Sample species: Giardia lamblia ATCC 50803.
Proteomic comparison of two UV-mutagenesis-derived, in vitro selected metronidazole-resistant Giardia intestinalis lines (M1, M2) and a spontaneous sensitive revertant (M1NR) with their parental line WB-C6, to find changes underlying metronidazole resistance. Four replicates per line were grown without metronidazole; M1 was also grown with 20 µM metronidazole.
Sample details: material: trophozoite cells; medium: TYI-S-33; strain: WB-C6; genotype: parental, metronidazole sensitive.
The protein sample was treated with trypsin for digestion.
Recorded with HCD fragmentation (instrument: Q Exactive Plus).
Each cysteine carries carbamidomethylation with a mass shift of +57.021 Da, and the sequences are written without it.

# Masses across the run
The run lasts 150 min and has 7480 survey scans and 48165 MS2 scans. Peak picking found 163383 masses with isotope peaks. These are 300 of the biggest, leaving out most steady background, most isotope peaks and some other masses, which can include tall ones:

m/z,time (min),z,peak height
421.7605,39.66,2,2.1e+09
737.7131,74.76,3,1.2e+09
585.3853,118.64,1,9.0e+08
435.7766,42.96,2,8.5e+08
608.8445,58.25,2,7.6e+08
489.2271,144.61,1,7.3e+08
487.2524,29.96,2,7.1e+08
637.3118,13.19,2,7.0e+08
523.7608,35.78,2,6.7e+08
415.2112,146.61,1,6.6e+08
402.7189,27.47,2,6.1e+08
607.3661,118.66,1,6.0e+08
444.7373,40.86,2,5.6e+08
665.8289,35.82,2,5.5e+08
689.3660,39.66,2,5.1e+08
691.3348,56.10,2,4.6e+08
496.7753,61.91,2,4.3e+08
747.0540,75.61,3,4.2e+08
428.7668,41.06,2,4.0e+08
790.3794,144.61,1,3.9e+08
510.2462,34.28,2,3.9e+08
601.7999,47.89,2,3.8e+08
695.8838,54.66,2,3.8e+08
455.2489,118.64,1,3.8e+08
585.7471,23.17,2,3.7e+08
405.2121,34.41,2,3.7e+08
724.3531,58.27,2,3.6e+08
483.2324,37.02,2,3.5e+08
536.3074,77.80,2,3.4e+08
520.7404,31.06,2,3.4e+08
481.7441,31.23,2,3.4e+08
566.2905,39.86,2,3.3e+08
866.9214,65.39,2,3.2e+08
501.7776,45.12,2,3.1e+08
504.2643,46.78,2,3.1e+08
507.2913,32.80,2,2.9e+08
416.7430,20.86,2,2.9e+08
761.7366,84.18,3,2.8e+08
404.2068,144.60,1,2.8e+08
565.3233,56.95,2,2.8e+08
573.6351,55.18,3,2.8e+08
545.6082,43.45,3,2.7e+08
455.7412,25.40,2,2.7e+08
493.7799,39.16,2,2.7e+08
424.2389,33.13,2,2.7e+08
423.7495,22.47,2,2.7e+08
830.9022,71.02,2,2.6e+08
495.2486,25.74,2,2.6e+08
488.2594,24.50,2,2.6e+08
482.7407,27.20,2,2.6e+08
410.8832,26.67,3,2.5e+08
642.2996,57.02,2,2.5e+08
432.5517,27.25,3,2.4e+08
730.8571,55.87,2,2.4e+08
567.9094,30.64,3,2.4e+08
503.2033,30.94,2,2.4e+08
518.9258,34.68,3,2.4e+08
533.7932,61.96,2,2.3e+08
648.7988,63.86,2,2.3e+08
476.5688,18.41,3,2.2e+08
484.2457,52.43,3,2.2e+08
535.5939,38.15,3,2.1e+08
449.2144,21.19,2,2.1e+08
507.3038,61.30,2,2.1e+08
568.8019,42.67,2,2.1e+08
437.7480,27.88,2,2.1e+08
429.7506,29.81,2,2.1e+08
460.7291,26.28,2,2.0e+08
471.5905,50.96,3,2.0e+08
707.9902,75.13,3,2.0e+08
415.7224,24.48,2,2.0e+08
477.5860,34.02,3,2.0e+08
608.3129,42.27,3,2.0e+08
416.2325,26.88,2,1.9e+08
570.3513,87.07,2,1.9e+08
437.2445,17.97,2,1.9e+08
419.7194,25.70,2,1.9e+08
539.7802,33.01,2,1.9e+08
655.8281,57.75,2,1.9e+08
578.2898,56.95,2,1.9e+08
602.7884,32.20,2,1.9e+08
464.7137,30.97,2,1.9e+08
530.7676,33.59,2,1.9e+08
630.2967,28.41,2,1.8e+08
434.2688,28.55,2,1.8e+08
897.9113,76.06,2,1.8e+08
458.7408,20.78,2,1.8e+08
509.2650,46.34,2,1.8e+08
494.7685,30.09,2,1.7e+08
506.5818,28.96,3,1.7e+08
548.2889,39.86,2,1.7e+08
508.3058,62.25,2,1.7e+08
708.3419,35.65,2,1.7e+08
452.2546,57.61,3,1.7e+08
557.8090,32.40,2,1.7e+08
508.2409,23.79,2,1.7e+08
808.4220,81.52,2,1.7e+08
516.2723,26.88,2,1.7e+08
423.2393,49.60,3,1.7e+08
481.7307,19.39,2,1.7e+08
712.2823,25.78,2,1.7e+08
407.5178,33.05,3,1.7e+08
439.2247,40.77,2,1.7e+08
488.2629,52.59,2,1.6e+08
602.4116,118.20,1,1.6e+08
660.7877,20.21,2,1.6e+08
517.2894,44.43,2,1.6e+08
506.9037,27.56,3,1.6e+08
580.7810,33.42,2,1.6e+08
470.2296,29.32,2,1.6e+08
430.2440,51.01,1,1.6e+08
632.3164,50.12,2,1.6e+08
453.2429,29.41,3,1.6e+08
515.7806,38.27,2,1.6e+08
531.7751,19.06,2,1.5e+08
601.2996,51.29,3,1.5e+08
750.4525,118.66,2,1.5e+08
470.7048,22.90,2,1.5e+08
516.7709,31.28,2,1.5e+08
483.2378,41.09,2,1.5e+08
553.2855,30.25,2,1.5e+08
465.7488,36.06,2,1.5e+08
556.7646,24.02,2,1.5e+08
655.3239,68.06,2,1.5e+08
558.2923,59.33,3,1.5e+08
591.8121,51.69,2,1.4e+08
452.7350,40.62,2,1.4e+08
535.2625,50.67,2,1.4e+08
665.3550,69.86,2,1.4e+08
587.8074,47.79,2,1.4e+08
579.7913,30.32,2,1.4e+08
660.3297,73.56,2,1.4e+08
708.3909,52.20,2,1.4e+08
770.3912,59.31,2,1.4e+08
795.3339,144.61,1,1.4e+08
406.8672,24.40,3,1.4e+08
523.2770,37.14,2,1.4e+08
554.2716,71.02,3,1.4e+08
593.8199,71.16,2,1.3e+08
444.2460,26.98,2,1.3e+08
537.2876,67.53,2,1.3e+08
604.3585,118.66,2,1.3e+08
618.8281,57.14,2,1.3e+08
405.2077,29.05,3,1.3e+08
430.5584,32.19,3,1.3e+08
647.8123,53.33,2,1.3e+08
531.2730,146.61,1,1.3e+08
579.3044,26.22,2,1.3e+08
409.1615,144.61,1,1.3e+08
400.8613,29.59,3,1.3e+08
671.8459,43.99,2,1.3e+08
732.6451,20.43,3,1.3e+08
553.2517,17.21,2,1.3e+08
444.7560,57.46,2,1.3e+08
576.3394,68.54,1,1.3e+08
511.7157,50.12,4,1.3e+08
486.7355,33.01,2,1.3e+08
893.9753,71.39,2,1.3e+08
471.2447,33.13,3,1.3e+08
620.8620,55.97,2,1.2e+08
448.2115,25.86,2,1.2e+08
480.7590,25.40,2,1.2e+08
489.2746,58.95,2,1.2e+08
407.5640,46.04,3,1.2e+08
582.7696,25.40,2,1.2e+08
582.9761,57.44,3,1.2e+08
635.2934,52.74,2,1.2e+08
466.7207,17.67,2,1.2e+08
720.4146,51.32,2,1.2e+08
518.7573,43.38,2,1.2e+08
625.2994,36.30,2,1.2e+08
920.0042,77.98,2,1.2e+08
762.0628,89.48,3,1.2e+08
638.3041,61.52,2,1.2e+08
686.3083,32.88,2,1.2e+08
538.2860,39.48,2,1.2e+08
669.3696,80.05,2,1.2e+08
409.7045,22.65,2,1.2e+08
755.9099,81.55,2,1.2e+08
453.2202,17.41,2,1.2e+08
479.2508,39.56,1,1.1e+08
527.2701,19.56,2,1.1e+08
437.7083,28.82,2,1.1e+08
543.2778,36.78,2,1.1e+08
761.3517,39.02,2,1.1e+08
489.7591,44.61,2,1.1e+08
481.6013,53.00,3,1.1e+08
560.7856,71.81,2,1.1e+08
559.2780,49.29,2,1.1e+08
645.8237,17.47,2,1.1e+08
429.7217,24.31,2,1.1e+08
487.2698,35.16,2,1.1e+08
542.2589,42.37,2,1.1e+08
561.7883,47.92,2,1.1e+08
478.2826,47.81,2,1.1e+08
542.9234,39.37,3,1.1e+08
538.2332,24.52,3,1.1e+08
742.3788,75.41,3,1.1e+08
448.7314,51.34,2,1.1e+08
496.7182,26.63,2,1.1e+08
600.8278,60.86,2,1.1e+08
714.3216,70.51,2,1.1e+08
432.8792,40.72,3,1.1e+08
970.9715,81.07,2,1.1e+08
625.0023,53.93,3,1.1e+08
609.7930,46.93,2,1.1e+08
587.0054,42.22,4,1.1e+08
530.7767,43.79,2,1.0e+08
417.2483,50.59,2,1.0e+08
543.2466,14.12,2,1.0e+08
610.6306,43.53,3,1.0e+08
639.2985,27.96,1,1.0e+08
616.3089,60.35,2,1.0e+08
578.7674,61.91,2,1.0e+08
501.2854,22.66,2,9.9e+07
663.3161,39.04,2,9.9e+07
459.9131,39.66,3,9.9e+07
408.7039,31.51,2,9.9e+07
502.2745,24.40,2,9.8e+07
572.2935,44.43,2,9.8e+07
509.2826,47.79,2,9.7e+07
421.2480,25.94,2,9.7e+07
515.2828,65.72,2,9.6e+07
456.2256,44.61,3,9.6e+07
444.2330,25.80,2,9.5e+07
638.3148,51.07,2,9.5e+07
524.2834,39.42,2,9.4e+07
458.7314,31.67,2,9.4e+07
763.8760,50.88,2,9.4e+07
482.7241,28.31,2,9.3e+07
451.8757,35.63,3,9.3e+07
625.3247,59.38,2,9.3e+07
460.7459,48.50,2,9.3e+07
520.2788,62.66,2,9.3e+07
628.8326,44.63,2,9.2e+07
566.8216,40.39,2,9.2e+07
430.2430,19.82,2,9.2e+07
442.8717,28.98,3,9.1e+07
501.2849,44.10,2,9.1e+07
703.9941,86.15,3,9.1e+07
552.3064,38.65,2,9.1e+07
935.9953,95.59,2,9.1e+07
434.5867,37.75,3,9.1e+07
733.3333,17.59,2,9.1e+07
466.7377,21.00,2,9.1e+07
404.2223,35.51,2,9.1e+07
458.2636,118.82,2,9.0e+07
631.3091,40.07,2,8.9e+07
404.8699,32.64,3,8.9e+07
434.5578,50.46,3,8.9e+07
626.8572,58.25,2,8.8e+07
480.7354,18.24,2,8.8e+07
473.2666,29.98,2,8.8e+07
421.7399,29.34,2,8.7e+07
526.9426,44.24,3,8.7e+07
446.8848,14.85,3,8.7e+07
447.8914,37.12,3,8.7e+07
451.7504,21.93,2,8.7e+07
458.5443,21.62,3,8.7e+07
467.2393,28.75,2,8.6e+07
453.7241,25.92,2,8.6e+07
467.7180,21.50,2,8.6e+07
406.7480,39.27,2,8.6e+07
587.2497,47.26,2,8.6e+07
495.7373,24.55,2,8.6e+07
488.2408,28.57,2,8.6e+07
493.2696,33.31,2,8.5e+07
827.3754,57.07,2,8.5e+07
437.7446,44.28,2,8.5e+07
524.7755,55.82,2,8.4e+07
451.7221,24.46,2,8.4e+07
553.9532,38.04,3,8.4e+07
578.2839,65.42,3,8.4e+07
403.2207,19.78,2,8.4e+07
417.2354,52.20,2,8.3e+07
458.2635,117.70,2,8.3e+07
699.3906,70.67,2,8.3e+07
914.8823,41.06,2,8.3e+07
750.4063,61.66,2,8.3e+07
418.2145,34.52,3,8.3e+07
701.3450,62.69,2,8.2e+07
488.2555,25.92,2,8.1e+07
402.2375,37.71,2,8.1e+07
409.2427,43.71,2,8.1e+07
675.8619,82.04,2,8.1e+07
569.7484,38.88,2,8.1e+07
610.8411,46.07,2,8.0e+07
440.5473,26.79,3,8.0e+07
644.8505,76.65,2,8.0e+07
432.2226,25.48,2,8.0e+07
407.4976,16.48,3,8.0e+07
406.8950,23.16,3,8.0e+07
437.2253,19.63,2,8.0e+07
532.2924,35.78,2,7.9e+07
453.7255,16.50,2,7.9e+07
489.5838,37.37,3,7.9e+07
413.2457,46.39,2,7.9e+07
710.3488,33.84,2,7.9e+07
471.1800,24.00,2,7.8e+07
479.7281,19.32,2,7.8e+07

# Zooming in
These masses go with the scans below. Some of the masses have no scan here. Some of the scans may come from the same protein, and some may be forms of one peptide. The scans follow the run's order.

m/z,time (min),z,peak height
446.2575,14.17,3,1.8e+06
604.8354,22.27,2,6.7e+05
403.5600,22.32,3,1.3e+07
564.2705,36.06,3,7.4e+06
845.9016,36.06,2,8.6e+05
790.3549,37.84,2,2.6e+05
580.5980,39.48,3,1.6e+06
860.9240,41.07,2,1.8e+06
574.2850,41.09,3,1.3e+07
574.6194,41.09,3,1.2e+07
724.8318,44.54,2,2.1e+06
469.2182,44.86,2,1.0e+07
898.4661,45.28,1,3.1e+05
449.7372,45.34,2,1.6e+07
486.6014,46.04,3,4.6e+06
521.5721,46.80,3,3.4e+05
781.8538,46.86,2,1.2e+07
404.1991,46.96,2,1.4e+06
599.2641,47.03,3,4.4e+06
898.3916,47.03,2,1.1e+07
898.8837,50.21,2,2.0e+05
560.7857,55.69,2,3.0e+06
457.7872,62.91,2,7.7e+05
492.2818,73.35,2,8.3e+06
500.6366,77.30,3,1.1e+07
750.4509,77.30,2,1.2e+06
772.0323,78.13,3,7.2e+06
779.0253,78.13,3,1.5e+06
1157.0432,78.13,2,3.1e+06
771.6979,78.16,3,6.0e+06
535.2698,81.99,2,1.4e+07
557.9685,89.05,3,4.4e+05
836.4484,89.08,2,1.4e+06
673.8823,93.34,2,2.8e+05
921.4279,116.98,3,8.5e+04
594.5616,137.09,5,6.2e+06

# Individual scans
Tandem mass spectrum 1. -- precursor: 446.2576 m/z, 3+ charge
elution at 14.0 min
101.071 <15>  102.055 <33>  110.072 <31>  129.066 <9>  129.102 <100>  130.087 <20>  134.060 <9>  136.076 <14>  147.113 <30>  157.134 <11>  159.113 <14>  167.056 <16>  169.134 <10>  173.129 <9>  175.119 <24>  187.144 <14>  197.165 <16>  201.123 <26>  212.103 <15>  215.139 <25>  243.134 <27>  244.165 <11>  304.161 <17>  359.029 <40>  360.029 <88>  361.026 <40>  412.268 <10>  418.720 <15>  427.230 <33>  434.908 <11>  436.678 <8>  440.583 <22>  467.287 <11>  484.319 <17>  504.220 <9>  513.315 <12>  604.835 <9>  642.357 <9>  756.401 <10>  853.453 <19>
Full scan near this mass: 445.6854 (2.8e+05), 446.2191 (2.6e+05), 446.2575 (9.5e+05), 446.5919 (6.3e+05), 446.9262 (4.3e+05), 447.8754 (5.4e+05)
Rank 1: KIELPNETHKK
ID confidence: secure, 99%
Also possible: -
Protein: Uncharacterized protein (GL50803_0094463, A8BAA3)
Assigned peaks: 102.055 imm. E, 110.072 imm. H, 129.102 y1-H2O, 130.087 y1-NH3, 147.113 y1, 412.268 y3, 418.720 y7-NH3²⁺, 427.230 y7²⁺, 440.583 prec-NH3³⁺, 467.287 b4-NH3, 513.315 y4, 604.835 y10²⁺, 642.357 y5, 756.401 y6, 853.453 y7

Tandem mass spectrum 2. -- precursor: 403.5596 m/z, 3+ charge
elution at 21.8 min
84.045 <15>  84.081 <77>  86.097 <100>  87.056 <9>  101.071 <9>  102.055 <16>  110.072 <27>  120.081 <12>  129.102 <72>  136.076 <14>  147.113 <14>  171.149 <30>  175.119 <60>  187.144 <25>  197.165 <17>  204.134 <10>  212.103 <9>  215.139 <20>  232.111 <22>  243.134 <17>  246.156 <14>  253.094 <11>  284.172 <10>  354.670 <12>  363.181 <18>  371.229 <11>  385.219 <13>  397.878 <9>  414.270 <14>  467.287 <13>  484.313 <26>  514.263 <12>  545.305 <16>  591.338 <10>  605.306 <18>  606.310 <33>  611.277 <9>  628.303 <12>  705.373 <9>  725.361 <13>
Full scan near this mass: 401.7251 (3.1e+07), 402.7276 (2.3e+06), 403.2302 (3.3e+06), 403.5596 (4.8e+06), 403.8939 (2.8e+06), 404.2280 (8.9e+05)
Compared with scan 1, the neutral mass is about 128.09 Da lighter. Shared peaks include that scan's y1. Moved by the same mass: scan 1's y3 to 284.172 (y2 here), y4 to 385.219 (y3 here), y5 to 514.263 (y4 here), y6 to 628.303 (y5 here), y7 to 725.361 (y6 here).
Rank 1: KIELPNETHK
ID confidence: secure, 99%
Also possible: -
Protein: Uncharacterized protein (GL50803_0094463, A8BAA3)
Assigned peaks: 84.045 imm. E-H2O, 84.081 imm. K-NH3, 86.097 imm. L/I, 87.056 imm. N, 102.055 imm. E, 110.072 imm. H, 129.102 y1-H2O, 147.113 y1, 284.172 y2, 354.670 y6-NH3²⁺, 363.181 y6²⁺, 371.229 b3, 385.219 y3, 467.287 b4-NH3, 484.313 b4, 514.263 y4, 611.277 y5-NH3, 628.303 y5, 725.361 y6

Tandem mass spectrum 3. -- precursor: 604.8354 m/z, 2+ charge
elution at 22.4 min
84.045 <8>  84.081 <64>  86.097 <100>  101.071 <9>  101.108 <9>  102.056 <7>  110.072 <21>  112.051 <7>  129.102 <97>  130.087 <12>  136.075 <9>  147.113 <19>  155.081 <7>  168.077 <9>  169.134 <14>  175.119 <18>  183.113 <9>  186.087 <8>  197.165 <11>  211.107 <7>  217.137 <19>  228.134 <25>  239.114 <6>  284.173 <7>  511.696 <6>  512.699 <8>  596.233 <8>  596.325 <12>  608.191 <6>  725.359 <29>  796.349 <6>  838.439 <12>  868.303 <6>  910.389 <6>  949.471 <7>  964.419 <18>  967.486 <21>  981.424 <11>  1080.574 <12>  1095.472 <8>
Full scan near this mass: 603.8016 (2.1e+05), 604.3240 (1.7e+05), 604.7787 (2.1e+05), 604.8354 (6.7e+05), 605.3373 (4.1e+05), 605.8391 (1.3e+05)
Same neutral mass as scan 2, in a different charge state. Shared peaks include scan 2's y1, y2 and y6.
Rank 1: KIELPNETHK
ID confidence: secure, 99%
Also possible: -
Protein: Uncharacterized protein (GL50803_0094463, A8BAA3)
Assigned peaks: 84.045 imm. E-H2O, 84.081 imm. K-NH3, 86.097 imm. L/I, 101.108 a1, 102.056 imm. E, 110.072 imm. H, 129.102 y1-H2O, 130.087 y1-NH3, 147.113 y1, 284.173 y2, 596.325 prec-NH3²⁺, 725.359 y6, 838.439 y7, 949.471 y8-H2O, 967.486 y8, 1080.574 y9

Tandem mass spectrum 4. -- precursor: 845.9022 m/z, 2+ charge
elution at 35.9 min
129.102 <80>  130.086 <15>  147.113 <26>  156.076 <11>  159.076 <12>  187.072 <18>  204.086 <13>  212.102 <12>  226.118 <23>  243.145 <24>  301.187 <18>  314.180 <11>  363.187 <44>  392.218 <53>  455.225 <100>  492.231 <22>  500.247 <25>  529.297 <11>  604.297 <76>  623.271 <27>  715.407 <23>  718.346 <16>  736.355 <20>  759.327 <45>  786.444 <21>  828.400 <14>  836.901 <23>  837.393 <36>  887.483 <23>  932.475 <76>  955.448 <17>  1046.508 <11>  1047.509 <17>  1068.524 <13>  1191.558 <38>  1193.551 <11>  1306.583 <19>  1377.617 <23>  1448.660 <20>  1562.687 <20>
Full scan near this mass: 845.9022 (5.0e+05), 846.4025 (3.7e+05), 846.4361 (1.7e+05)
Rank 1: KNAADGSDPVLMESEK
ID confidence: secure, 99%
Also possible: -
Protein: Uncharacterized protein (GL50803_0094463, A8BAA3)
Assigned peaks: 129.102 y1-H2O, 130.086 y1-NH3, 147.113 y1, 159.076 internal AD-CO, 187.072 internal AD, 226.118 b2-NH3, 243.145 b2, 314.180 b3, 363.187 y3, 492.231 y4, 500.247 b5, 623.271 y5, 718.346 y6-H2O, 736.355 y6, 759.327 b8, 836.901 prec-H2O²⁺, 837.393 prec-NH3²⁺, 932.475 y8, 955.448 b10, 1047.509 y9, 1068.524 b11, 1191.558 y11, 1306.583 y12, 1377.617 y13, 1448.660 y14, 1562.687 y15

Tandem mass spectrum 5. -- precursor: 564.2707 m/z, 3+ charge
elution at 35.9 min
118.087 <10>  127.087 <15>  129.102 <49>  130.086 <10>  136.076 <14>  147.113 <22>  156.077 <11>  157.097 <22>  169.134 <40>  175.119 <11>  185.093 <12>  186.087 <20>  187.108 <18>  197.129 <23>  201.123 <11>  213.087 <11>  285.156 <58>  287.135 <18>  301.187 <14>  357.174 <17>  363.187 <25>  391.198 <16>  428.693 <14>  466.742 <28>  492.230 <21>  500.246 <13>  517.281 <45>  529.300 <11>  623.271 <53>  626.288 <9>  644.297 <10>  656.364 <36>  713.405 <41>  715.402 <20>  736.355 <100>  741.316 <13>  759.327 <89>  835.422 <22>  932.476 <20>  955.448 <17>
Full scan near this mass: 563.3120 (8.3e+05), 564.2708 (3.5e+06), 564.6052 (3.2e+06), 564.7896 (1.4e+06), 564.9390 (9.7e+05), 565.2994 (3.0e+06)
The same neutral mass as scan 4, at another charge and at about the same time. Shared peaks include that scan's b8, b10, y1, y3, y4, y5, y6 and y8.
Rank 1: KNAADGSDPVLMESEK
ID confidence: secure, 99%
Also possible: -
Protein: Uncharacterized protein (GL50803_0094463, A8BAA3)
Assigned peaks: 129.102 y1-H2O, 130.086 y1-NH3, 147.113 y1, 169.134 internal PV-CO, 185.093 internal DP-CO, 186.087 internal NA, 197.129 internal PV, 213.087 internal DP, 363.187 y3, 428.693 b9²⁺, 466.742 y8²⁺, 492.230 y4, 500.246 b5, 623.271 y5, 626.288 b7-H2O, 644.297 b7, 736.355 y6, 741.316 b8-H2O, 759.327 b8, 835.422 y7, 932.476 y8, 955.448 b10

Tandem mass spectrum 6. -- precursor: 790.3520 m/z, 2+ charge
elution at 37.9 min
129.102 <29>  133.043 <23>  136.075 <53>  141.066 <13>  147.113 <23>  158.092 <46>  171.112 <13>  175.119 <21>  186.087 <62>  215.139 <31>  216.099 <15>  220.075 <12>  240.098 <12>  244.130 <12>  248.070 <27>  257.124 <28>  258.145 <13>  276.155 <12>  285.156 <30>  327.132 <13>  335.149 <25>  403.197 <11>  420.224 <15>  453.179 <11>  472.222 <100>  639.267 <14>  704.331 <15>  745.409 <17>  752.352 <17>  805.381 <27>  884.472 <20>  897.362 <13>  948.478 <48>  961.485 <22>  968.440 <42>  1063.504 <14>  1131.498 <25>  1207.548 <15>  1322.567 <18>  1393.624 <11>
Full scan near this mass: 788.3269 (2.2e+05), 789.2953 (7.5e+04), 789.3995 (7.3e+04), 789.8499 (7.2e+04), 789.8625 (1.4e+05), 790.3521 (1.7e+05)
Rank 1: NAADGSDPVLM(ox)ESEK with an M+1 precursor
ID confidence: secure, 99%
Also possible: -
Protein: Uncharacterized protein (GL50803_0094463, A8BAA3)
Assigned peaks: 129.102 y1-H2O, 147.113 y1, 158.092 a2, 186.087 b2, 240.098 b3-NH3, 257.124 b3, 258.145 y2-H2O, 276.155 y2, 639.267 y5, 752.352 y6, 884.472 y8-CH4SO, 948.478 y8, 1063.504 y9, 1207.548 y11, 1322.567 y12, 1393.624 y13

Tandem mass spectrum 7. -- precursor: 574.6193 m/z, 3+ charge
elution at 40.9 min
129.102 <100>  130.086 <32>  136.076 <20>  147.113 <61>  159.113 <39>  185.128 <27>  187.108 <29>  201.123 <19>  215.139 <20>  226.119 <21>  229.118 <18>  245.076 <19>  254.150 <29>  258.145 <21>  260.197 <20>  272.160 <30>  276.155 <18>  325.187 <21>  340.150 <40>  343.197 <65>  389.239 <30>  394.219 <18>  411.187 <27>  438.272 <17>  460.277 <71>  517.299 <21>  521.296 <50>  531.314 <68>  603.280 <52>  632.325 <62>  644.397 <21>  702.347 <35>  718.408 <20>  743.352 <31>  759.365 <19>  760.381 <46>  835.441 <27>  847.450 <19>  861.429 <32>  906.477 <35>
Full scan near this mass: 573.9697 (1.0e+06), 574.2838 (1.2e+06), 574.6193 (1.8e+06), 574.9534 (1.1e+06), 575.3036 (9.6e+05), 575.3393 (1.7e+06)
Rank 1: KVEMDVGTTQDEQLK with an M+1 precursor
ID confidence: secure, 99%
Also possible: -
Protein: Uncharacterized protein (GL50803_0094463, A8BAA3)
Assigned peaks: 129.102 y1-H2O, 130.086 y1-NH3, 147.113 y1, 258.145 internal VGT, 260.197 y2, 517.299 y4, 603.280 b5, 632.325 y5, 702.347 b6, 743.352 y6-NH3, 759.365 b7, 760.381 y6, 861.429 y7

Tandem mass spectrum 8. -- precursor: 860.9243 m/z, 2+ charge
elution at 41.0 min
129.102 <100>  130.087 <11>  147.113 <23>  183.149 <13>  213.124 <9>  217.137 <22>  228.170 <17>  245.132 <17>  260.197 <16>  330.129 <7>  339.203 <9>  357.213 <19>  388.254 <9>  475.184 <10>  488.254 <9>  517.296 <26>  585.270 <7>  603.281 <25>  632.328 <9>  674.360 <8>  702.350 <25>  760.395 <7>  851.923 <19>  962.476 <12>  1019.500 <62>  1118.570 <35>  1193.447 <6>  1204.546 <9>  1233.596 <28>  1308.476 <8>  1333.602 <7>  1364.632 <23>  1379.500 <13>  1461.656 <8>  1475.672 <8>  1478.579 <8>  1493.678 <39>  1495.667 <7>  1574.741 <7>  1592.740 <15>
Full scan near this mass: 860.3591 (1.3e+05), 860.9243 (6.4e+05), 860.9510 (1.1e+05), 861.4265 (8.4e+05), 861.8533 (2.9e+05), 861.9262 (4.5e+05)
Rank 1: KVEMDVGTTQDEQLK
ID confidence: secure, 99%
Also possible: -
Protein: Uncharacterized protein (GL50803_0094463, A8BAA3)
Assigned peaks: 129.102 y1-H2O, 130.087 y1-NH3, 147.113 y1, 228.170 b2, 260.197 y2, 339.203 b3-H2O, 357.213 b3, 388.254 y3, 475.184 internal VEMD, 488.254 b4, 517.296 y4, 585.270 b5-H2O, 603.281 b5, 632.328 y5, 702.350 b6, 851.923 prec-H2O²⁺, 962.476 y8, 1019.500 y9, 1118.570 y10, 1204.546 b11, 1233.596 y11, 1333.602 b12, 1364.632 y12, 1461.656 b13, 1475.672 y13-H2O, 1493.678 y13, 1574.741 b14, 1592.740 y14

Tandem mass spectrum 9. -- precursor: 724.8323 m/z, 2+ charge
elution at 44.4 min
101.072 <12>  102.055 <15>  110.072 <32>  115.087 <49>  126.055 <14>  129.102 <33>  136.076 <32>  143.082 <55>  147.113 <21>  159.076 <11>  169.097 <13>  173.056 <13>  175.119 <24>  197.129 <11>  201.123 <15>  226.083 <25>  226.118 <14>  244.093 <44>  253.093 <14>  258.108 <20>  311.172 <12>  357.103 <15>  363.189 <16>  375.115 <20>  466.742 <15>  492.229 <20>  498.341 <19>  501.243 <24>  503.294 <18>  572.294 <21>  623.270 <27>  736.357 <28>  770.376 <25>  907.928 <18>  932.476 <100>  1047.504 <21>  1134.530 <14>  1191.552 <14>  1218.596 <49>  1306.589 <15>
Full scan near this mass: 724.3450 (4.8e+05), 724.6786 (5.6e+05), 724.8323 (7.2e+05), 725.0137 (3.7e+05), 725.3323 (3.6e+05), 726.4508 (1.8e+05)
Compared with scan 4, this peptide measures about 242.14 Da lighter. Shared peaks include that scan's y3, y4, y5, y6, y8, y9, y11 and y12. Moved by the same mass: that scan's b5 to 258.108 (b3 here).
Rank 1: AADGSDPVLMESEK
ID confidence: secure, 99%
Also possible: -
Protein: Uncharacterized protein (GL50803_0094463, A8BAA3)
Assigned peaks: 102.055 imm. E, 115.087 a2, 129.102 y1-H2O, 143.082 b2, 147.113 y1, 173.056 internal DG, 197.129 internal PV, 244.093 internal ADG, 258.108 b3, 363.189 y3, 375.115 internal DGSD, 466.742 y8²⁺, 492.229 y4, 623.270 y5, 736.357 y6, 932.476 y8, 1047.504 y9, 1134.530 y10, 1191.552 y11, 1306.589 y12

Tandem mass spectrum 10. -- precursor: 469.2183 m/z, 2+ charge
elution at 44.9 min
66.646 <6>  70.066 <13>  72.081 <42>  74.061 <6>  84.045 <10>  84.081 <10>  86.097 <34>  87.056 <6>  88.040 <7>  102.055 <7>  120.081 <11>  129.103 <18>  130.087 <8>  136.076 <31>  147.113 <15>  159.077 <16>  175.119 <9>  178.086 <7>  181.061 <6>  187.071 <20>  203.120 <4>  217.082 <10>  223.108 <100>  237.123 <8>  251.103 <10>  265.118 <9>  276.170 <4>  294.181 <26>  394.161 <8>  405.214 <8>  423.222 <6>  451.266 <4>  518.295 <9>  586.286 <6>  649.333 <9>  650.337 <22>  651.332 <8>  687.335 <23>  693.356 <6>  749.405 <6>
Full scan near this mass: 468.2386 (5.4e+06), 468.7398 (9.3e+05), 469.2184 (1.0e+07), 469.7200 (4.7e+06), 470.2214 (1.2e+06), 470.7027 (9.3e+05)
Rank 1: SYTYEFK
ID confidence: secure, 99%
Also possible: -
Protein: Uncharacterized protein (GL50803_0094463, A8BAA3)
Assigned peaks: 74.061 imm. T, 84.045 imm. E-H2O, 84.081 imm. K-NH3, 102.055 imm. E, 120.081 imm. F, 129.103 y1-H2O, 130.087 y1-NH3, 136.076 imm. Y, 147.113 y1, 223.108 a2, 237.123 internal YT-CO, 251.103 b2, 265.118 internal YT, 276.170 y2-H2O, 294.181 y2, 394.161 internal TYE, 405.214 y3-H2O, 423.222 y3, 586.286 y4, 687.335 y5

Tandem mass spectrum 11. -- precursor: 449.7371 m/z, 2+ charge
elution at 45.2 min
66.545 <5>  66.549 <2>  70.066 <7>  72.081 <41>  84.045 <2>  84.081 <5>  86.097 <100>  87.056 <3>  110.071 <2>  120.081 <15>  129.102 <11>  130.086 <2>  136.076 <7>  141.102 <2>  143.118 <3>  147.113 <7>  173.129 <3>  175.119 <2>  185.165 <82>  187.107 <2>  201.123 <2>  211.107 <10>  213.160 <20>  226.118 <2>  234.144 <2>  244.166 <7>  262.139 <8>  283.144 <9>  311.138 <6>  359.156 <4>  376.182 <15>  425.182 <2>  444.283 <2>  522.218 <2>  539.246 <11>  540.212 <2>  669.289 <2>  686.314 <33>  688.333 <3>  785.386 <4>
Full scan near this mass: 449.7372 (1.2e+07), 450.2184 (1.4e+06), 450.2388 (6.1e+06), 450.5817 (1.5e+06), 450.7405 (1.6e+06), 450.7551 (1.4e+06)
Rank 1: LVFYNDK
ID confidence: secure, 99%
Also possible: -
Protein: Uncharacterized protein (GL50803_0094463, A8BAA3)
Assigned peaks: 72.081 imm. V, 84.081 imm. K-NH3, 86.097 imm. L/I, 87.056 imm. N, 120.081 imm. F, 129.102 y1-H2O, 130.086 y1-NH3, 136.076 imm. Y, 147.113 y1, 185.165 a2, 213.160 b2, 262.139 y2, 283.144 internal FY-CO, 311.138 internal FY, 359.156 y3-NH3, 376.182 y3, 425.182 internal FYN, 522.218 y4-NH3, 539.246 y4, 540.212 internal FYND, 669.289 y5-NH3, 686.314 y5, 785.386 y6

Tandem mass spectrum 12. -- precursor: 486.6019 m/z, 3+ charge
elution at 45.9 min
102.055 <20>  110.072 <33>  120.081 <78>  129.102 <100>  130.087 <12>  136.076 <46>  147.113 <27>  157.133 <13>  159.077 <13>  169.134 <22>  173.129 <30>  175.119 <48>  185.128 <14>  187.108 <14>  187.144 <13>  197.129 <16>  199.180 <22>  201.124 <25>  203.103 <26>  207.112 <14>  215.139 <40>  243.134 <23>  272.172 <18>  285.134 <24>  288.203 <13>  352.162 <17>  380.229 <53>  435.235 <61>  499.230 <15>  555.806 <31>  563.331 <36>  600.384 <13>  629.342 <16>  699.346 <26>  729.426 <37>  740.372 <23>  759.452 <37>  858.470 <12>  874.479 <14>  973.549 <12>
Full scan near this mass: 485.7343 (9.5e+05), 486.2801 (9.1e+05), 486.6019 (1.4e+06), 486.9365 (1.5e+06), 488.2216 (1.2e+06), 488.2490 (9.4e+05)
Rank 1: VTFHVDPVKPYR
ID confidence: secure, 99%
Also possible: -
Protein: Uncharacterized protein (GL50803_0094463, A8BAA3)
Assigned peaks: 110.072 imm. H, 120.081 imm. F, 136.076 imm. Y, 169.134 internal PV-CO, 173.129 a2, 175.119 y1, 197.129 internal PV, 201.124 b2, 285.134 internal FH, 352.162 internal HVD, 380.229 y6²⁺, 435.235 y3, 499.230 internal FHVD, 555.806 y9²⁺, 563.331 y4, 629.342 y10²⁺, 699.346 b6, 759.452 y6, 874.479 y7, 973.549 y8

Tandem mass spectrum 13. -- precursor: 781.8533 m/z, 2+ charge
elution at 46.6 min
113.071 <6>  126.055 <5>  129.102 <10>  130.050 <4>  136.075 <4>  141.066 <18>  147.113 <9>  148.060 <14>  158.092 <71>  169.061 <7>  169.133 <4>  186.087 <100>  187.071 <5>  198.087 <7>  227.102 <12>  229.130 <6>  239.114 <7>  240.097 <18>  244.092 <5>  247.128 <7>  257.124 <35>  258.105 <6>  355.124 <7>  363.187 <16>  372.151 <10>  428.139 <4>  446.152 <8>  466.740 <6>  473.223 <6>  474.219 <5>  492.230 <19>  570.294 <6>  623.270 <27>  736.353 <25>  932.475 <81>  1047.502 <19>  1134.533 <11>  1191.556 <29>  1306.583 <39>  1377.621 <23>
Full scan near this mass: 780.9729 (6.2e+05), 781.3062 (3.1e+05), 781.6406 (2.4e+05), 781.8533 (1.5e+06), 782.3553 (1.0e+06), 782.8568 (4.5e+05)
Compared with scan 9, this peptide measures about 114.04 Da heavier. Recurring here: scan 9's y5, y6, y8, y8²⁺, y9, y10, y11 and y12. Shifted by that mass: that scan's b2 to 257.124 (b3 here), b3 to 372.151 (b4 here).
Rank 1: NAADGSDPVLMESEK
ID confidence: secure, 99%
Also possible: -
Protein: Uncharacterized protein (GL50803_0094463, A8BAA3)
Assigned peaks: 129.102 y1-H2O, 147.113 y1, 158.092 a2, 169.061 b2-NH3, 186.087 b2, 187.071 internal AD, 229.130 a3, 239.114 b3-H2O, 240.097 b3-NH3, 244.092 internal ADG, 257.124 b3, 355.124 b4-NH3, 363.187 y3, 372.151 b4, 466.740 y8²⁺, 474.219 y4-H2O, 492.230 y4, 570.294 internal PVLME, 623.270 y5, 736.353 y6, 932.475 y8, 1047.502 y9, 1134.533 y10, 1191.556 y11, 1306.583 y12, 1377.621 y13

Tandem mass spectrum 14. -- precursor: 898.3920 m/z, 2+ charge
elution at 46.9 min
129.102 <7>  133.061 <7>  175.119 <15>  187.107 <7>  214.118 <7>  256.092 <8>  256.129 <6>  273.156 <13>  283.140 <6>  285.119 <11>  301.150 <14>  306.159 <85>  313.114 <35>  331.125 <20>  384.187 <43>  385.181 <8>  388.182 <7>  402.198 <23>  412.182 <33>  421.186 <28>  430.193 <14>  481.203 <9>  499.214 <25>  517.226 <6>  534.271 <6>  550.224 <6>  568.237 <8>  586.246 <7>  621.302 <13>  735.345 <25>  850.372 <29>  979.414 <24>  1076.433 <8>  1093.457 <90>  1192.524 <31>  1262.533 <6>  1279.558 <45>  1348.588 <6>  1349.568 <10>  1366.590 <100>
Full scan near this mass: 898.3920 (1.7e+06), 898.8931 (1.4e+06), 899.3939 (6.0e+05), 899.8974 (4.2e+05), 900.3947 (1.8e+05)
Rank 1: ESGGVSSVNEDNSIDMR
ID confidence: secure, 99%
Also possible: -
Protein: Uncharacterized protein (GL50803_0094463, A8BAA3)
Assigned peaks: 175.119 y1, 187.107 internal VS, 214.118 internal VN, 256.092 b3-H2O, 283.140 internal SVN-H2O, 301.150 internal SVN, 306.159 y2, 313.114 b4-H2O, 331.125 b4, 388.182 internal SSVN, 402.198 a5, 412.182 b5-H2O, 421.186 y3, 430.193 b5, 481.203 y8-H2O²⁺, 499.214 b6-H2O, 517.226 b6, 534.271 y4, 586.246 b7-H2O, 621.302 y5, 735.345 y6, 850.372 y7, 979.414 y8, 1076.433 y9-NH3, 1093.457 y9, 1192.524 y10, 1279.558 y11, 1348.588 y12-H2O, 1349.568 y12-NH3, 1366.590 y12

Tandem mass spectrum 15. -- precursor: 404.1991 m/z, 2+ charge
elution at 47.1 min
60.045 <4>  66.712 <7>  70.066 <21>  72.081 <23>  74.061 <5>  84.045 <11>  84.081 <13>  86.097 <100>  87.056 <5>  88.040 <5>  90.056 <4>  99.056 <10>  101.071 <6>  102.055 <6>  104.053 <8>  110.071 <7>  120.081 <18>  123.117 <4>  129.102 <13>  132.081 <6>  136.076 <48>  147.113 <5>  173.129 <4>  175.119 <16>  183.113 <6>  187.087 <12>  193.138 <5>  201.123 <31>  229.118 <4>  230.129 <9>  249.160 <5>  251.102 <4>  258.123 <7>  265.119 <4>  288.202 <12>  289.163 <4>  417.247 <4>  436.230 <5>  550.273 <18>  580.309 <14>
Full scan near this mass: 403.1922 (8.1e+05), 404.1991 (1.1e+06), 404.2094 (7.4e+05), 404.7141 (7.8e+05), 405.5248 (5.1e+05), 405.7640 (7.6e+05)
Rank 1: AWNFGGR
ID confidence: favoured, 80%
Also possible: anything else (outside chance, 20%)
Protein: Uncharacterized protein (GL50803_0029252, A8BP45), if the peptide is right
Assigned peaks: 87.056 imm. N, 120.081 imm. F, 175.119 y1, 230.129 a2, 258.123 b2, 289.163 y3, 436.230 y4, 550.273 y5

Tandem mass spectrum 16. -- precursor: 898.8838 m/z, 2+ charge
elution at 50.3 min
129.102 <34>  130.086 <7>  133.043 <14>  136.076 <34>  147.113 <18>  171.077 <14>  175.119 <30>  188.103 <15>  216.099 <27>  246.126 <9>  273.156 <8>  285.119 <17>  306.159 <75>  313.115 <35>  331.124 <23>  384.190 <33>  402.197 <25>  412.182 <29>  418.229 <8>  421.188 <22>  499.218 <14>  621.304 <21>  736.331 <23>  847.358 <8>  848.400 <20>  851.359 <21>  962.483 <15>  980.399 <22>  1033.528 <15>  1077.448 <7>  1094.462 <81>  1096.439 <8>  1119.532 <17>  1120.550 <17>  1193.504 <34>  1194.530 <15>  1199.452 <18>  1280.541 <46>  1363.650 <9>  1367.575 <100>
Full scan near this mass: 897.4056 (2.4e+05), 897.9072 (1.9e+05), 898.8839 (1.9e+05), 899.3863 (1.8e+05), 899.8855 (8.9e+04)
Against scan 14, the neutral mass is about 0.98 Da heavier. The peaks in common include that scan's b4, y1, y2, y3 and y5. Moved by the same mass: that scan's y6 to 736.331, y7 to 851.359, y8 to 980.399, y10 to 1193.504, y11 to 1280.541.
Rank 1: ESGGVSSVNEDN(deam)SIDMR
ID confidence: secure, 99%
Also possible: -
Protein: Uncharacterized protein (GL50803_0094463, A8BAA3)
Assigned peaks: 175.119 y1, 306.159 y2, 313.115 b4-H2O, 331.124 b4, 412.182 b5-H2O, 421.188 y3, 499.218 b6-H2O, 621.304 y5, 736.331 y6, 851.359 y7, 980.399 y8, 1193.504 y10, 1280.541 y11, 1367.575 y12

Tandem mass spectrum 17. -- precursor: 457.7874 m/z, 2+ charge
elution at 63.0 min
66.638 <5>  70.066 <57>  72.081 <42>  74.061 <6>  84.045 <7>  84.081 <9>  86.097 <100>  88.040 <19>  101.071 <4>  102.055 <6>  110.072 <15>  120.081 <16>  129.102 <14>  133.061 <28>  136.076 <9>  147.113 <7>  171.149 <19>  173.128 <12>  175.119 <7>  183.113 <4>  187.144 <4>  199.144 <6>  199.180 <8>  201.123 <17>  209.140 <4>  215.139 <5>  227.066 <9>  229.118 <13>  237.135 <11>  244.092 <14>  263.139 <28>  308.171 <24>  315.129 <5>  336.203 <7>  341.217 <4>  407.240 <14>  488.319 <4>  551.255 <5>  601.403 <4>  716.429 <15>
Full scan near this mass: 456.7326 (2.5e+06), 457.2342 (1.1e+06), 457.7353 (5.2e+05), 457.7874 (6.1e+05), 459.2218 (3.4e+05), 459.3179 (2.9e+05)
Rank 1: VVDLLLSR
ID confidence: secure, 99%
Also possible: -
Protein: Ankyrin repeat protein 1 (GL50803_0088245, A8BSJ8)
Assigned peaks: 72.081 imm. V, 86.097 imm. L/I, 88.040 imm. D, 171.149 a2, 175.119 y1, 199.144 b2, 488.319 y4, 601.403 y5, 716.429 y6

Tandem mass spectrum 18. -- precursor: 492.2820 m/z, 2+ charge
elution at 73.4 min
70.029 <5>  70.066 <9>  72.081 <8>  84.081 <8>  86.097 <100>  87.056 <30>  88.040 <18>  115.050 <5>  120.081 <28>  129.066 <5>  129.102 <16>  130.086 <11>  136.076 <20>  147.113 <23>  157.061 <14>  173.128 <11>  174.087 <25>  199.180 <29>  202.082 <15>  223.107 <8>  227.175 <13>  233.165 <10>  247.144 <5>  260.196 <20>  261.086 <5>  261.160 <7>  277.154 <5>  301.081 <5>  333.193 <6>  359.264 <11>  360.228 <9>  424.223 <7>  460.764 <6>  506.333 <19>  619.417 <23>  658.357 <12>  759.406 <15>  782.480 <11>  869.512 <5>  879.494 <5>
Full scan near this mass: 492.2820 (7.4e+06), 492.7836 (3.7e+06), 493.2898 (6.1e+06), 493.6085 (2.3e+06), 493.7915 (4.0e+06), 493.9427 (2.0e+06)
Rank 1: NSYLFVLK
ID confidence: secure, 99%
Also possible: -
Protein: Uncharacterized protein (GL50803_0094463, A8BAA3)
Assigned peaks: 72.081 imm. V, 84.081 imm. K-NH3, 86.097 imm. L/I, 87.056 a1, 120.081 imm. F, 129.102 y1-H2O, 130.086 y1-NH3, 136.076 imm. Y, 147.113 y1, 174.087 a2, 202.082 b2, 233.165 internal LF-CO, 247.144 internal FV, 260.196 y2, 261.160 internal LF, 277.154 internal YL, 359.264 y3, 360.228 internal LFV, 424.223 internal YLF, 506.333 y4, 619.417 y5, 782.480 y6, 869.512 y7

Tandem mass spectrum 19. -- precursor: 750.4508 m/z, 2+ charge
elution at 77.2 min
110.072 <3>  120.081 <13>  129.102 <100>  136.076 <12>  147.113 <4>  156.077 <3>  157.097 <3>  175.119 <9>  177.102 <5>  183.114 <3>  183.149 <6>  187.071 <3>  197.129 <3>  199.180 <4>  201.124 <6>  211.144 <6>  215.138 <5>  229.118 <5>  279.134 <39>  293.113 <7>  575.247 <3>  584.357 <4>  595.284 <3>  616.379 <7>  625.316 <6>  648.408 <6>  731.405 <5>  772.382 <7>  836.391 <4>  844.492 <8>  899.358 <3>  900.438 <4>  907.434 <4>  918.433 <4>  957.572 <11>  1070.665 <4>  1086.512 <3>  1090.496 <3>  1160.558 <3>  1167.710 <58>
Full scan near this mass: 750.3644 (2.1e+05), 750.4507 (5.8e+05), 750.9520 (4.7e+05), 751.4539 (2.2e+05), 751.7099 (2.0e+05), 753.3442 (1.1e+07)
Rank 1: GFKPILLDNTIIR
ID confidence: secure, 99%
Also possible: -
Protein: Uncharacterized protein (GL50803_0094463, A8BAA3)
Assigned peaks: 120.081 imm. F, 175.119 y1, 177.102 a2, 584.357 y10²⁺, 616.379 y5, 648.408 y11²⁺, 731.405 y6, 844.492 y7, 957.572 y8, 1070.665 y9, 1167.710 y10

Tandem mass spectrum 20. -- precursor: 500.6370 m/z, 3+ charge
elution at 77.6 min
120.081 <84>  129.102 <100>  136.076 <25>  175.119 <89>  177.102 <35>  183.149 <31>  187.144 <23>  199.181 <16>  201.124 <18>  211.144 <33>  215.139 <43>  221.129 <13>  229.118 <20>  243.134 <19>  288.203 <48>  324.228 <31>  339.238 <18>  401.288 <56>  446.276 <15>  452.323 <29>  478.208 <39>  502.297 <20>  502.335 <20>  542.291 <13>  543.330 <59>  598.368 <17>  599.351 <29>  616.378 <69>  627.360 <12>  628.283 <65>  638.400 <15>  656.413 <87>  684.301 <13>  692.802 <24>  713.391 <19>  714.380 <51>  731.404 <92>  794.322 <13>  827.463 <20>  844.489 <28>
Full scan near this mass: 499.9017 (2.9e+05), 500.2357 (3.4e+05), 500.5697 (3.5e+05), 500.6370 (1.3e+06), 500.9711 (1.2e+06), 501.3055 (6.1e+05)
The same neutral mass as scan 19, in a different charge state and at about the same time. Recurring here: that scan's y1, y5, y6 and y7.
Rank 1: GFKPILLDNTIIR
ID confidence: secure, 99%
Also possible: -
Protein: Uncharacterized protein (GL50803_0094463, A8BAA3)
Assigned peaks: 120.081 imm. F, 175.119 y1, 177.102 a2, 183.149 internal PI-CO, 187.144 internal TI-CO, 201.124 internal LD-CO, 211.144 internal PI, 215.139 internal TI, 229.118 internal LD, 288.203 y2, 324.228 internal PIL, 339.238 internal KPI, 401.288 y3, 452.323 internal KPIL, 502.335 y4, 543.330 b5, 598.368 y5-H2O, 599.351 y5-NH3, 616.378 y5, 638.400 b6-H2O, 656.413 b6, 713.391 y6-H2O, 714.380 y6-NH3, 731.404 y6, 827.463 y7-NH3, 844.489 y7

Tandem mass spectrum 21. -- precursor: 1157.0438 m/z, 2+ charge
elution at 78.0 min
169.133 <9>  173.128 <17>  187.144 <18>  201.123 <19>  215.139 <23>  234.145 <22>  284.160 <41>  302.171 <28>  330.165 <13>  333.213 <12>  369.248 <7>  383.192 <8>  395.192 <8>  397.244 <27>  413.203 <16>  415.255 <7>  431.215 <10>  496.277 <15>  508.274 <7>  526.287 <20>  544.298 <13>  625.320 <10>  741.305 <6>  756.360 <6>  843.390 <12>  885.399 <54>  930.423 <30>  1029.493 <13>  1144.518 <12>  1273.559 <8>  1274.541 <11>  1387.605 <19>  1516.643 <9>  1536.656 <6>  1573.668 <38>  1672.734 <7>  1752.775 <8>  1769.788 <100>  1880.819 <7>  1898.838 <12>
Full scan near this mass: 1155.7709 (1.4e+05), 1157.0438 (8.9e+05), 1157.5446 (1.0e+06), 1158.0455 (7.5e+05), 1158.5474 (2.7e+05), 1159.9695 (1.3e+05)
Rank 1: TLSIEPVGENEDVSSMEYVSK
ID confidence: secure, 99%
Also possible: -
Protein: Uncharacterized protein (GL50803_0094463, A8BAA3)
Assigned peaks: 173.128 internal LS-CO, 187.144 a2, 201.123 internal LS, 215.139 b2, 234.145 y2, 284.160 b3-H2O, 302.171 b3, 330.165 internal SIE, 333.213 y3, 383.192 internal EPVG, 397.244 b4-H2O, 415.255 b4, 496.277 y4, 526.287 b5-H2O, 544.298 b5, 625.320 y5, 756.360 y6, 843.390 y7, 885.399 y16²⁺, 930.423 y8, 1029.493 y9, 1144.518 y10, 1273.559 y11, 1387.605 y12, 1516.643 y13, 1573.668 y14, 1672.734 y15, 1752.775 y16-NH3, 1769.788 y16, 1880.819 y17-H2O, 1898.838 y17

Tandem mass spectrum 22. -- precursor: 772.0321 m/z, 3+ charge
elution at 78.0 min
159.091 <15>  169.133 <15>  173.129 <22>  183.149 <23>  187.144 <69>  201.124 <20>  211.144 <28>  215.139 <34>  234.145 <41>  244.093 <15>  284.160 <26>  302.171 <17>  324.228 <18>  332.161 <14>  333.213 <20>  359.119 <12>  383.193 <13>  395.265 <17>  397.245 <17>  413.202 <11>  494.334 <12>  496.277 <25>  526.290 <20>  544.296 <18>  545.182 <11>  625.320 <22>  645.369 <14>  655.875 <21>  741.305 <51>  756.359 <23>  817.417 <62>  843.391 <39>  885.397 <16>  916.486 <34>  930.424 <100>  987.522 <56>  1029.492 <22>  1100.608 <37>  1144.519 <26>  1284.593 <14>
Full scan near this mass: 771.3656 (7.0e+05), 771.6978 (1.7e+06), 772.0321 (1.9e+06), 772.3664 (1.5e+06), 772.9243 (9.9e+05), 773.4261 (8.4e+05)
Rank 1: TLSIEPVGENEDVSSMEYVSK with an M+1 precursor
ID confidence: secure, 99%
Also possible: -
Protein: Uncharacterized protein (GL50803_0094463, A8BAA3)
Assigned peaks: 173.129 internal LS-CO, 187.144 a2, 201.124 internal LS, 215.139 b2, 234.145 y2, 244.093 internal EN, 284.160 b3-H2O, 302.171 b3, 333.213 y3, 359.119 internal NED, 383.193 internal EPVG, 397.245 b4-H2O, 496.277 y4, 526.290 b5-H2O, 544.296 b5, 625.320 y5, 756.359 y6, 843.391 y7, 885.397 y16²⁺, 930.424 y8, 1029.492 y9, 1144.519 y10, 1284.593 b12

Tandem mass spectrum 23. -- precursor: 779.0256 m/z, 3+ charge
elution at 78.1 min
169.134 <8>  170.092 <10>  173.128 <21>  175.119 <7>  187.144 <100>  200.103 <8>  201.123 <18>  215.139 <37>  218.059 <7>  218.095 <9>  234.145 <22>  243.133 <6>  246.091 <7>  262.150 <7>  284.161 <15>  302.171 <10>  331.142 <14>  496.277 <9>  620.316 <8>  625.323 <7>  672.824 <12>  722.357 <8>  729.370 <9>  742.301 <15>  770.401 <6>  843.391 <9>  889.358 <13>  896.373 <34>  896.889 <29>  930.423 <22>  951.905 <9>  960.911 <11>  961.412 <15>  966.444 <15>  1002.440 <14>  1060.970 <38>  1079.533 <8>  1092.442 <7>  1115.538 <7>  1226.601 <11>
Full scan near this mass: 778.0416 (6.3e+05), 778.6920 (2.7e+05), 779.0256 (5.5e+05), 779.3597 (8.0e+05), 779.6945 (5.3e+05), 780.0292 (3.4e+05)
Rank 1: TLSIEPVGENEDVSSMEYVSK + a sodium ion in place of a proton (+21.982 Da) (site open)
ID confidence: uncertain, 40%
Also possible: anything else (uncertain, 60%)
Protein: Uncharacterized protein (GL50803_0094463, A8BAA3), if the peptide is right
Assigned peaks: 173.128 internal LS-CO, 187.144 a2, 201.123 internal LS, 215.139 b2, 234.145 y2, 243.133 internal IE, 284.161 b3-H2O, 302.171 b3, 496.277 y4, 625.323 y5, 843.391 y7, 930.423 y8, 951.905 y17-H2O²⁺, 960.911 y17²⁺, 961.412 y17²⁺ 13C, 1060.970 y19²⁺

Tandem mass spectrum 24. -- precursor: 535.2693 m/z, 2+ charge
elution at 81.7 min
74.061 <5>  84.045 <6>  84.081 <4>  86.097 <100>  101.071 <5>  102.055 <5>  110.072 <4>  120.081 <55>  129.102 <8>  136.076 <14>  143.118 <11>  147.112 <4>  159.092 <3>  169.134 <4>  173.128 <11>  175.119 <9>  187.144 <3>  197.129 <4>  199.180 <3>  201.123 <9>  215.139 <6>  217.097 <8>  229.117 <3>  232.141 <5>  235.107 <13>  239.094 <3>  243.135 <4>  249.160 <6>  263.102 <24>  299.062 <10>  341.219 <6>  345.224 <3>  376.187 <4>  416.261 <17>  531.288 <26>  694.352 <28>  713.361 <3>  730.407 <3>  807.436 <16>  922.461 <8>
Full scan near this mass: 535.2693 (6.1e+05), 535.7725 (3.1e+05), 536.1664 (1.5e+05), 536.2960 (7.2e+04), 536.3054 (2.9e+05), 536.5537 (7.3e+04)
Rank 1: FDLYDAIGR
ID confidence: secure, 99%
Also possible: -
Protein: Uncharacterized protein (GL50803_0094463, A8BAA3)
Assigned peaks: 86.097 imm. L/I, 120.081 imm. F, 136.076 imm. Y, 175.119 y1, 201.123 internal DL-CO, 229.117 internal DL, 232.141 y2, 235.107 a2, 263.102 b2, 345.224 y3, 376.187 b3, 416.261 y4, 531.288 y5, 694.352 y6, 807.436 y7, 922.461 y8

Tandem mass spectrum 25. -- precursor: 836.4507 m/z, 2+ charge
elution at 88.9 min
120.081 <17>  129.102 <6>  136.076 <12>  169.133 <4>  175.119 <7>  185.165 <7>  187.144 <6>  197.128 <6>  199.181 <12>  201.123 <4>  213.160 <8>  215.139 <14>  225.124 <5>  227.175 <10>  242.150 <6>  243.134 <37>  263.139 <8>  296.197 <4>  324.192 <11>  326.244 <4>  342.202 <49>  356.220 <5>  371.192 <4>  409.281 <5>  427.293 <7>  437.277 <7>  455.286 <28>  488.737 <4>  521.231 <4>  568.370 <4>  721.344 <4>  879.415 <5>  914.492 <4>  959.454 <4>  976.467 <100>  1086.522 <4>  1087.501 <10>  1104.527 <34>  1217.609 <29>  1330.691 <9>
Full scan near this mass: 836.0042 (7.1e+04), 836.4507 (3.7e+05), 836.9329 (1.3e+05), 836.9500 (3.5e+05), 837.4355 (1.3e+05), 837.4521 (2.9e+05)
Rank 1: ELVIIQPGTSICWR
ID confidence: secure, 99%
Also possible: -
Protein: Uncharacterized protein (GL50803_0094463, A8BAA3)
Assigned peaks: 175.119 y1, 185.165 internal LV-CO, 199.181 internal II-CO, 201.123 internal SI, 213.160 internal LV, 215.139 a2, 225.124 b2-H2O, 227.175 internal II, 242.150 internal IQ, 243.134 b2, 324.192 b3-H2O, 326.244 internal LVI, 342.202 b3, 427.293 a4, 437.277 b4-H2O, 455.286 b4, 488.737 y8²⁺, 521.231 y3, 568.370 b5, 721.344 y5, 879.415 y7, 976.467 y8, 1086.522 y9-H2O, 1087.501 y9-NH3, 1104.527 y9, 1217.609 y10, 1330.691 y11

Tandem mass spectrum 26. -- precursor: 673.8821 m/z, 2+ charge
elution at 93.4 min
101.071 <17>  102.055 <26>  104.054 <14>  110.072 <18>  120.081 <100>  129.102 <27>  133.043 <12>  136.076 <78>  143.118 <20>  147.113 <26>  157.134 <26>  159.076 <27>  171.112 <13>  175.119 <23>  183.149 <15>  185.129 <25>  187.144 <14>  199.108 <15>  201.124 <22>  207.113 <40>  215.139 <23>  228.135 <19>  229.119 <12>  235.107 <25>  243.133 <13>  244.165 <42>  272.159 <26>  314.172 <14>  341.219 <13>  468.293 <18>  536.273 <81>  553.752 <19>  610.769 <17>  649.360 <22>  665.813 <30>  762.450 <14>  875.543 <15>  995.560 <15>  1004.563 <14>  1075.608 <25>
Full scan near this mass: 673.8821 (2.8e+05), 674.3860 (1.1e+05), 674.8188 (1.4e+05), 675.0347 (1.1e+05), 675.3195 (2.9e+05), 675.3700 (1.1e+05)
Rank 1: TGIAELLLPYEK
ID confidence: secure, 99%
Also possible: -
Protein: Ankyrin repeat protein 1 (GL50803_0088245, A8BSJ8)
Assigned peaks: 102.055 imm. E, 129.102 y1-H2O, 136.076 imm. Y, 147.113 y1, 159.076 b2, 244.165 a3, 272.159 b3, 314.172 internal IAE, 536.273 y4, 649.360 y5, 762.450 y6, 1004.563 y8, 1075.608 y9

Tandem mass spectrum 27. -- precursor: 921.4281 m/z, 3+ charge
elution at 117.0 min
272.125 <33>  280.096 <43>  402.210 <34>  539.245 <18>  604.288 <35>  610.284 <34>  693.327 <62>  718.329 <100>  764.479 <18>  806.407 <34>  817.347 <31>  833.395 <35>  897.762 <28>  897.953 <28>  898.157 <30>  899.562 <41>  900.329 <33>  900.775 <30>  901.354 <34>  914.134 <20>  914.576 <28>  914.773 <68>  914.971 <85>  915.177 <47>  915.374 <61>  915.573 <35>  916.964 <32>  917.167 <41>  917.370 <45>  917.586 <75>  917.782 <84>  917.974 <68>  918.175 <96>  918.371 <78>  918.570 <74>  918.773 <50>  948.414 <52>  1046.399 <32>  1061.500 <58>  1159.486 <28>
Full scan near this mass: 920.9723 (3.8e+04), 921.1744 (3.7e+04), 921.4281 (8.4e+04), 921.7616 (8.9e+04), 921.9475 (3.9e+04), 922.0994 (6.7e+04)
Rank 1: AEAMQQSAVVSSLTSILDTQAMS(ph)ASR
ID confidence: favoured, 70%
Also possible: AEAMQQSAVVSSLTSILDTQAMSAS(ph)R (outside chance, 20%)
The site of the modification is ambiguous.
Protein: Uncharacterized protein (GL50803_0094463, A8BAA3)
Assigned peaks, taking the likeliest candidate: 272.125 b3, 402.210 y4-H3PO4, 604.288 y6-H3PO4, 817.347 b8, 833.395 y8-H3PO4, 948.414 y9-H3PO4, 1046.399 y9, 1061.500 y10-H3PO4, 1159.486 y10

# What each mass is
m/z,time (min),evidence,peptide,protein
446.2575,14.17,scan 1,KIELPNETHKK,Uncharacterized protein (A8BAA3)
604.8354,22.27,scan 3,KIELPNETHK,Uncharacterized protein (A8BAA3)
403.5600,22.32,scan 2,KIELPNETHK,Uncharacterized protein (A8BAA3)
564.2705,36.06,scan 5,KNAADGSDPVLMESEK,Uncharacterized protein (A8BAA3)
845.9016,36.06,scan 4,KNAADGSDPVLMESEK,Uncharacterized protein (A8BAA3)
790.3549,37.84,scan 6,NAADGSDPVLM(ox)ESEK with an M+1 precursor,Uncharacterized protein (A8BAA3)
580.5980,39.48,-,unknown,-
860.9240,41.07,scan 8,KVEMDVGTTQDEQLK,Uncharacterized protein (A8BAA3)
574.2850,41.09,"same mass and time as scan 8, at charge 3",KVEMDVGTTQDEQLK,Uncharacterized protein (A8BAA3)
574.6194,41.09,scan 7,KVEMDVGTTQDEQLK with an M+1 precursor,Uncharacterized protein (A8BAA3)
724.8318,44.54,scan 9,AADGSDPVLMESEK,Uncharacterized protein (A8BAA3)
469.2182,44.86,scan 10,SYTYEFK,Uncharacterized protein (A8BAA3)
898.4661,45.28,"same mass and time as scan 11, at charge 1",LVFYNDK,Uncharacterized protein (A8BAA3)
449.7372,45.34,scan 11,LVFYNDK,Uncharacterized protein (A8BAA3)
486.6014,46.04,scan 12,VTFHVDPVKPYR,Uncharacterized protein (A8BAA3)
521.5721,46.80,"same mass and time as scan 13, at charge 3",NAADGSDPVLMESEK,Uncharacterized protein (A8BAA3)
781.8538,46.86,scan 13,NAADGSDPVLMESEK,Uncharacterized protein (A8BAA3)
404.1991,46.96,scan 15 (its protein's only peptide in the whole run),AWNFGGR (uncertain),"Uncharacterized protein (A8BP45), if the peptide is right (rests on one peptide)"
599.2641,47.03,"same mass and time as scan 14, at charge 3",ESGGVSSVNEDNSIDMR,Uncharacterized protein (A8BAA3)
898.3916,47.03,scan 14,ESGGVSSVNEDNSIDMR,Uncharacterized protein (A8BAA3)
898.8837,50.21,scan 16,ESGGVSSVNEDN(deam)SIDMR,Uncharacterized protein (A8BAA3)
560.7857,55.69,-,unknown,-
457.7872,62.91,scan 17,VVDLLLSR,Ankyrin repeat protein 1 (A8BSJ8)
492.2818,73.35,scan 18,NSYLFVLK,Uncharacterized protein (A8BAA3)
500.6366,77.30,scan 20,GFKPILLDNTIIR,Uncharacterized protein (A8BAA3)
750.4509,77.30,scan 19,GFKPILLDNTIIR,Uncharacterized protein (A8BAA3)
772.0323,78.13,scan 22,TLSIEPVGENEDVSSMEYVSK with an M+1 precursor,Uncharacterized protein (A8BAA3)
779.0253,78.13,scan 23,TLSIEPVGENEDVSSMEYVSK with a sodium ion in place of a proton (+21.982 Da) (unlocalised) (only a guess),"Uncharacterized protein (A8BAA3), if the peptide is right"
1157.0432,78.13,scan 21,TLSIEPVGENEDVSSMEYVSK,Uncharacterized protein (A8BAA3)
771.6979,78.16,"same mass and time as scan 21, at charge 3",TLSIEPVGENEDVSSMEYVSK,Uncharacterized protein (A8BAA3)
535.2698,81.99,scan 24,FDLYDAIGR,Uncharacterized protein (A8BAA3)
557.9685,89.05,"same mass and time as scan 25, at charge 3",ELVIIQPGTSICWR,Uncharacterized protein (A8BAA3)
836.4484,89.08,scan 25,ELVIIQPGTSICWR,Uncharacterized protein (A8BAA3)
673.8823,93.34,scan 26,TGIAELLLPYEK,Ankyrin repeat protein 1 (A8BSJ8)
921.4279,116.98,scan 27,AEAMQQSAVVSSLTSILDTQAMS(ph)ASR (site uncertain),Uncharacterized protein (A8BAA3)
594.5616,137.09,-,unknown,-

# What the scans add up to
- Scans 1, 2, 3, 4, 5, 6, 7, 8, 9, 10, 11, 12, 13, 14, 16, 18, 19, 20, 21, 22, 24, 25 and 27: 16 peptides of Uncharacterized protein (GL50803_0094463, A8BAA3). These scans cover residues 24-30, 34-42, 44-50, 72-79, 85-97, 185-196, 214-243, 247-274, 306-326, 337-362 and 373-387 of its 480 residues. Scan 23 may belong here too.
- Scans 17 and 26: 2 peptides of Ankyrin repeat protein 1 (GL50803_0088245, A8BSJ8). These scans cover residues 112-123 and 767-774 of its 1226 residues.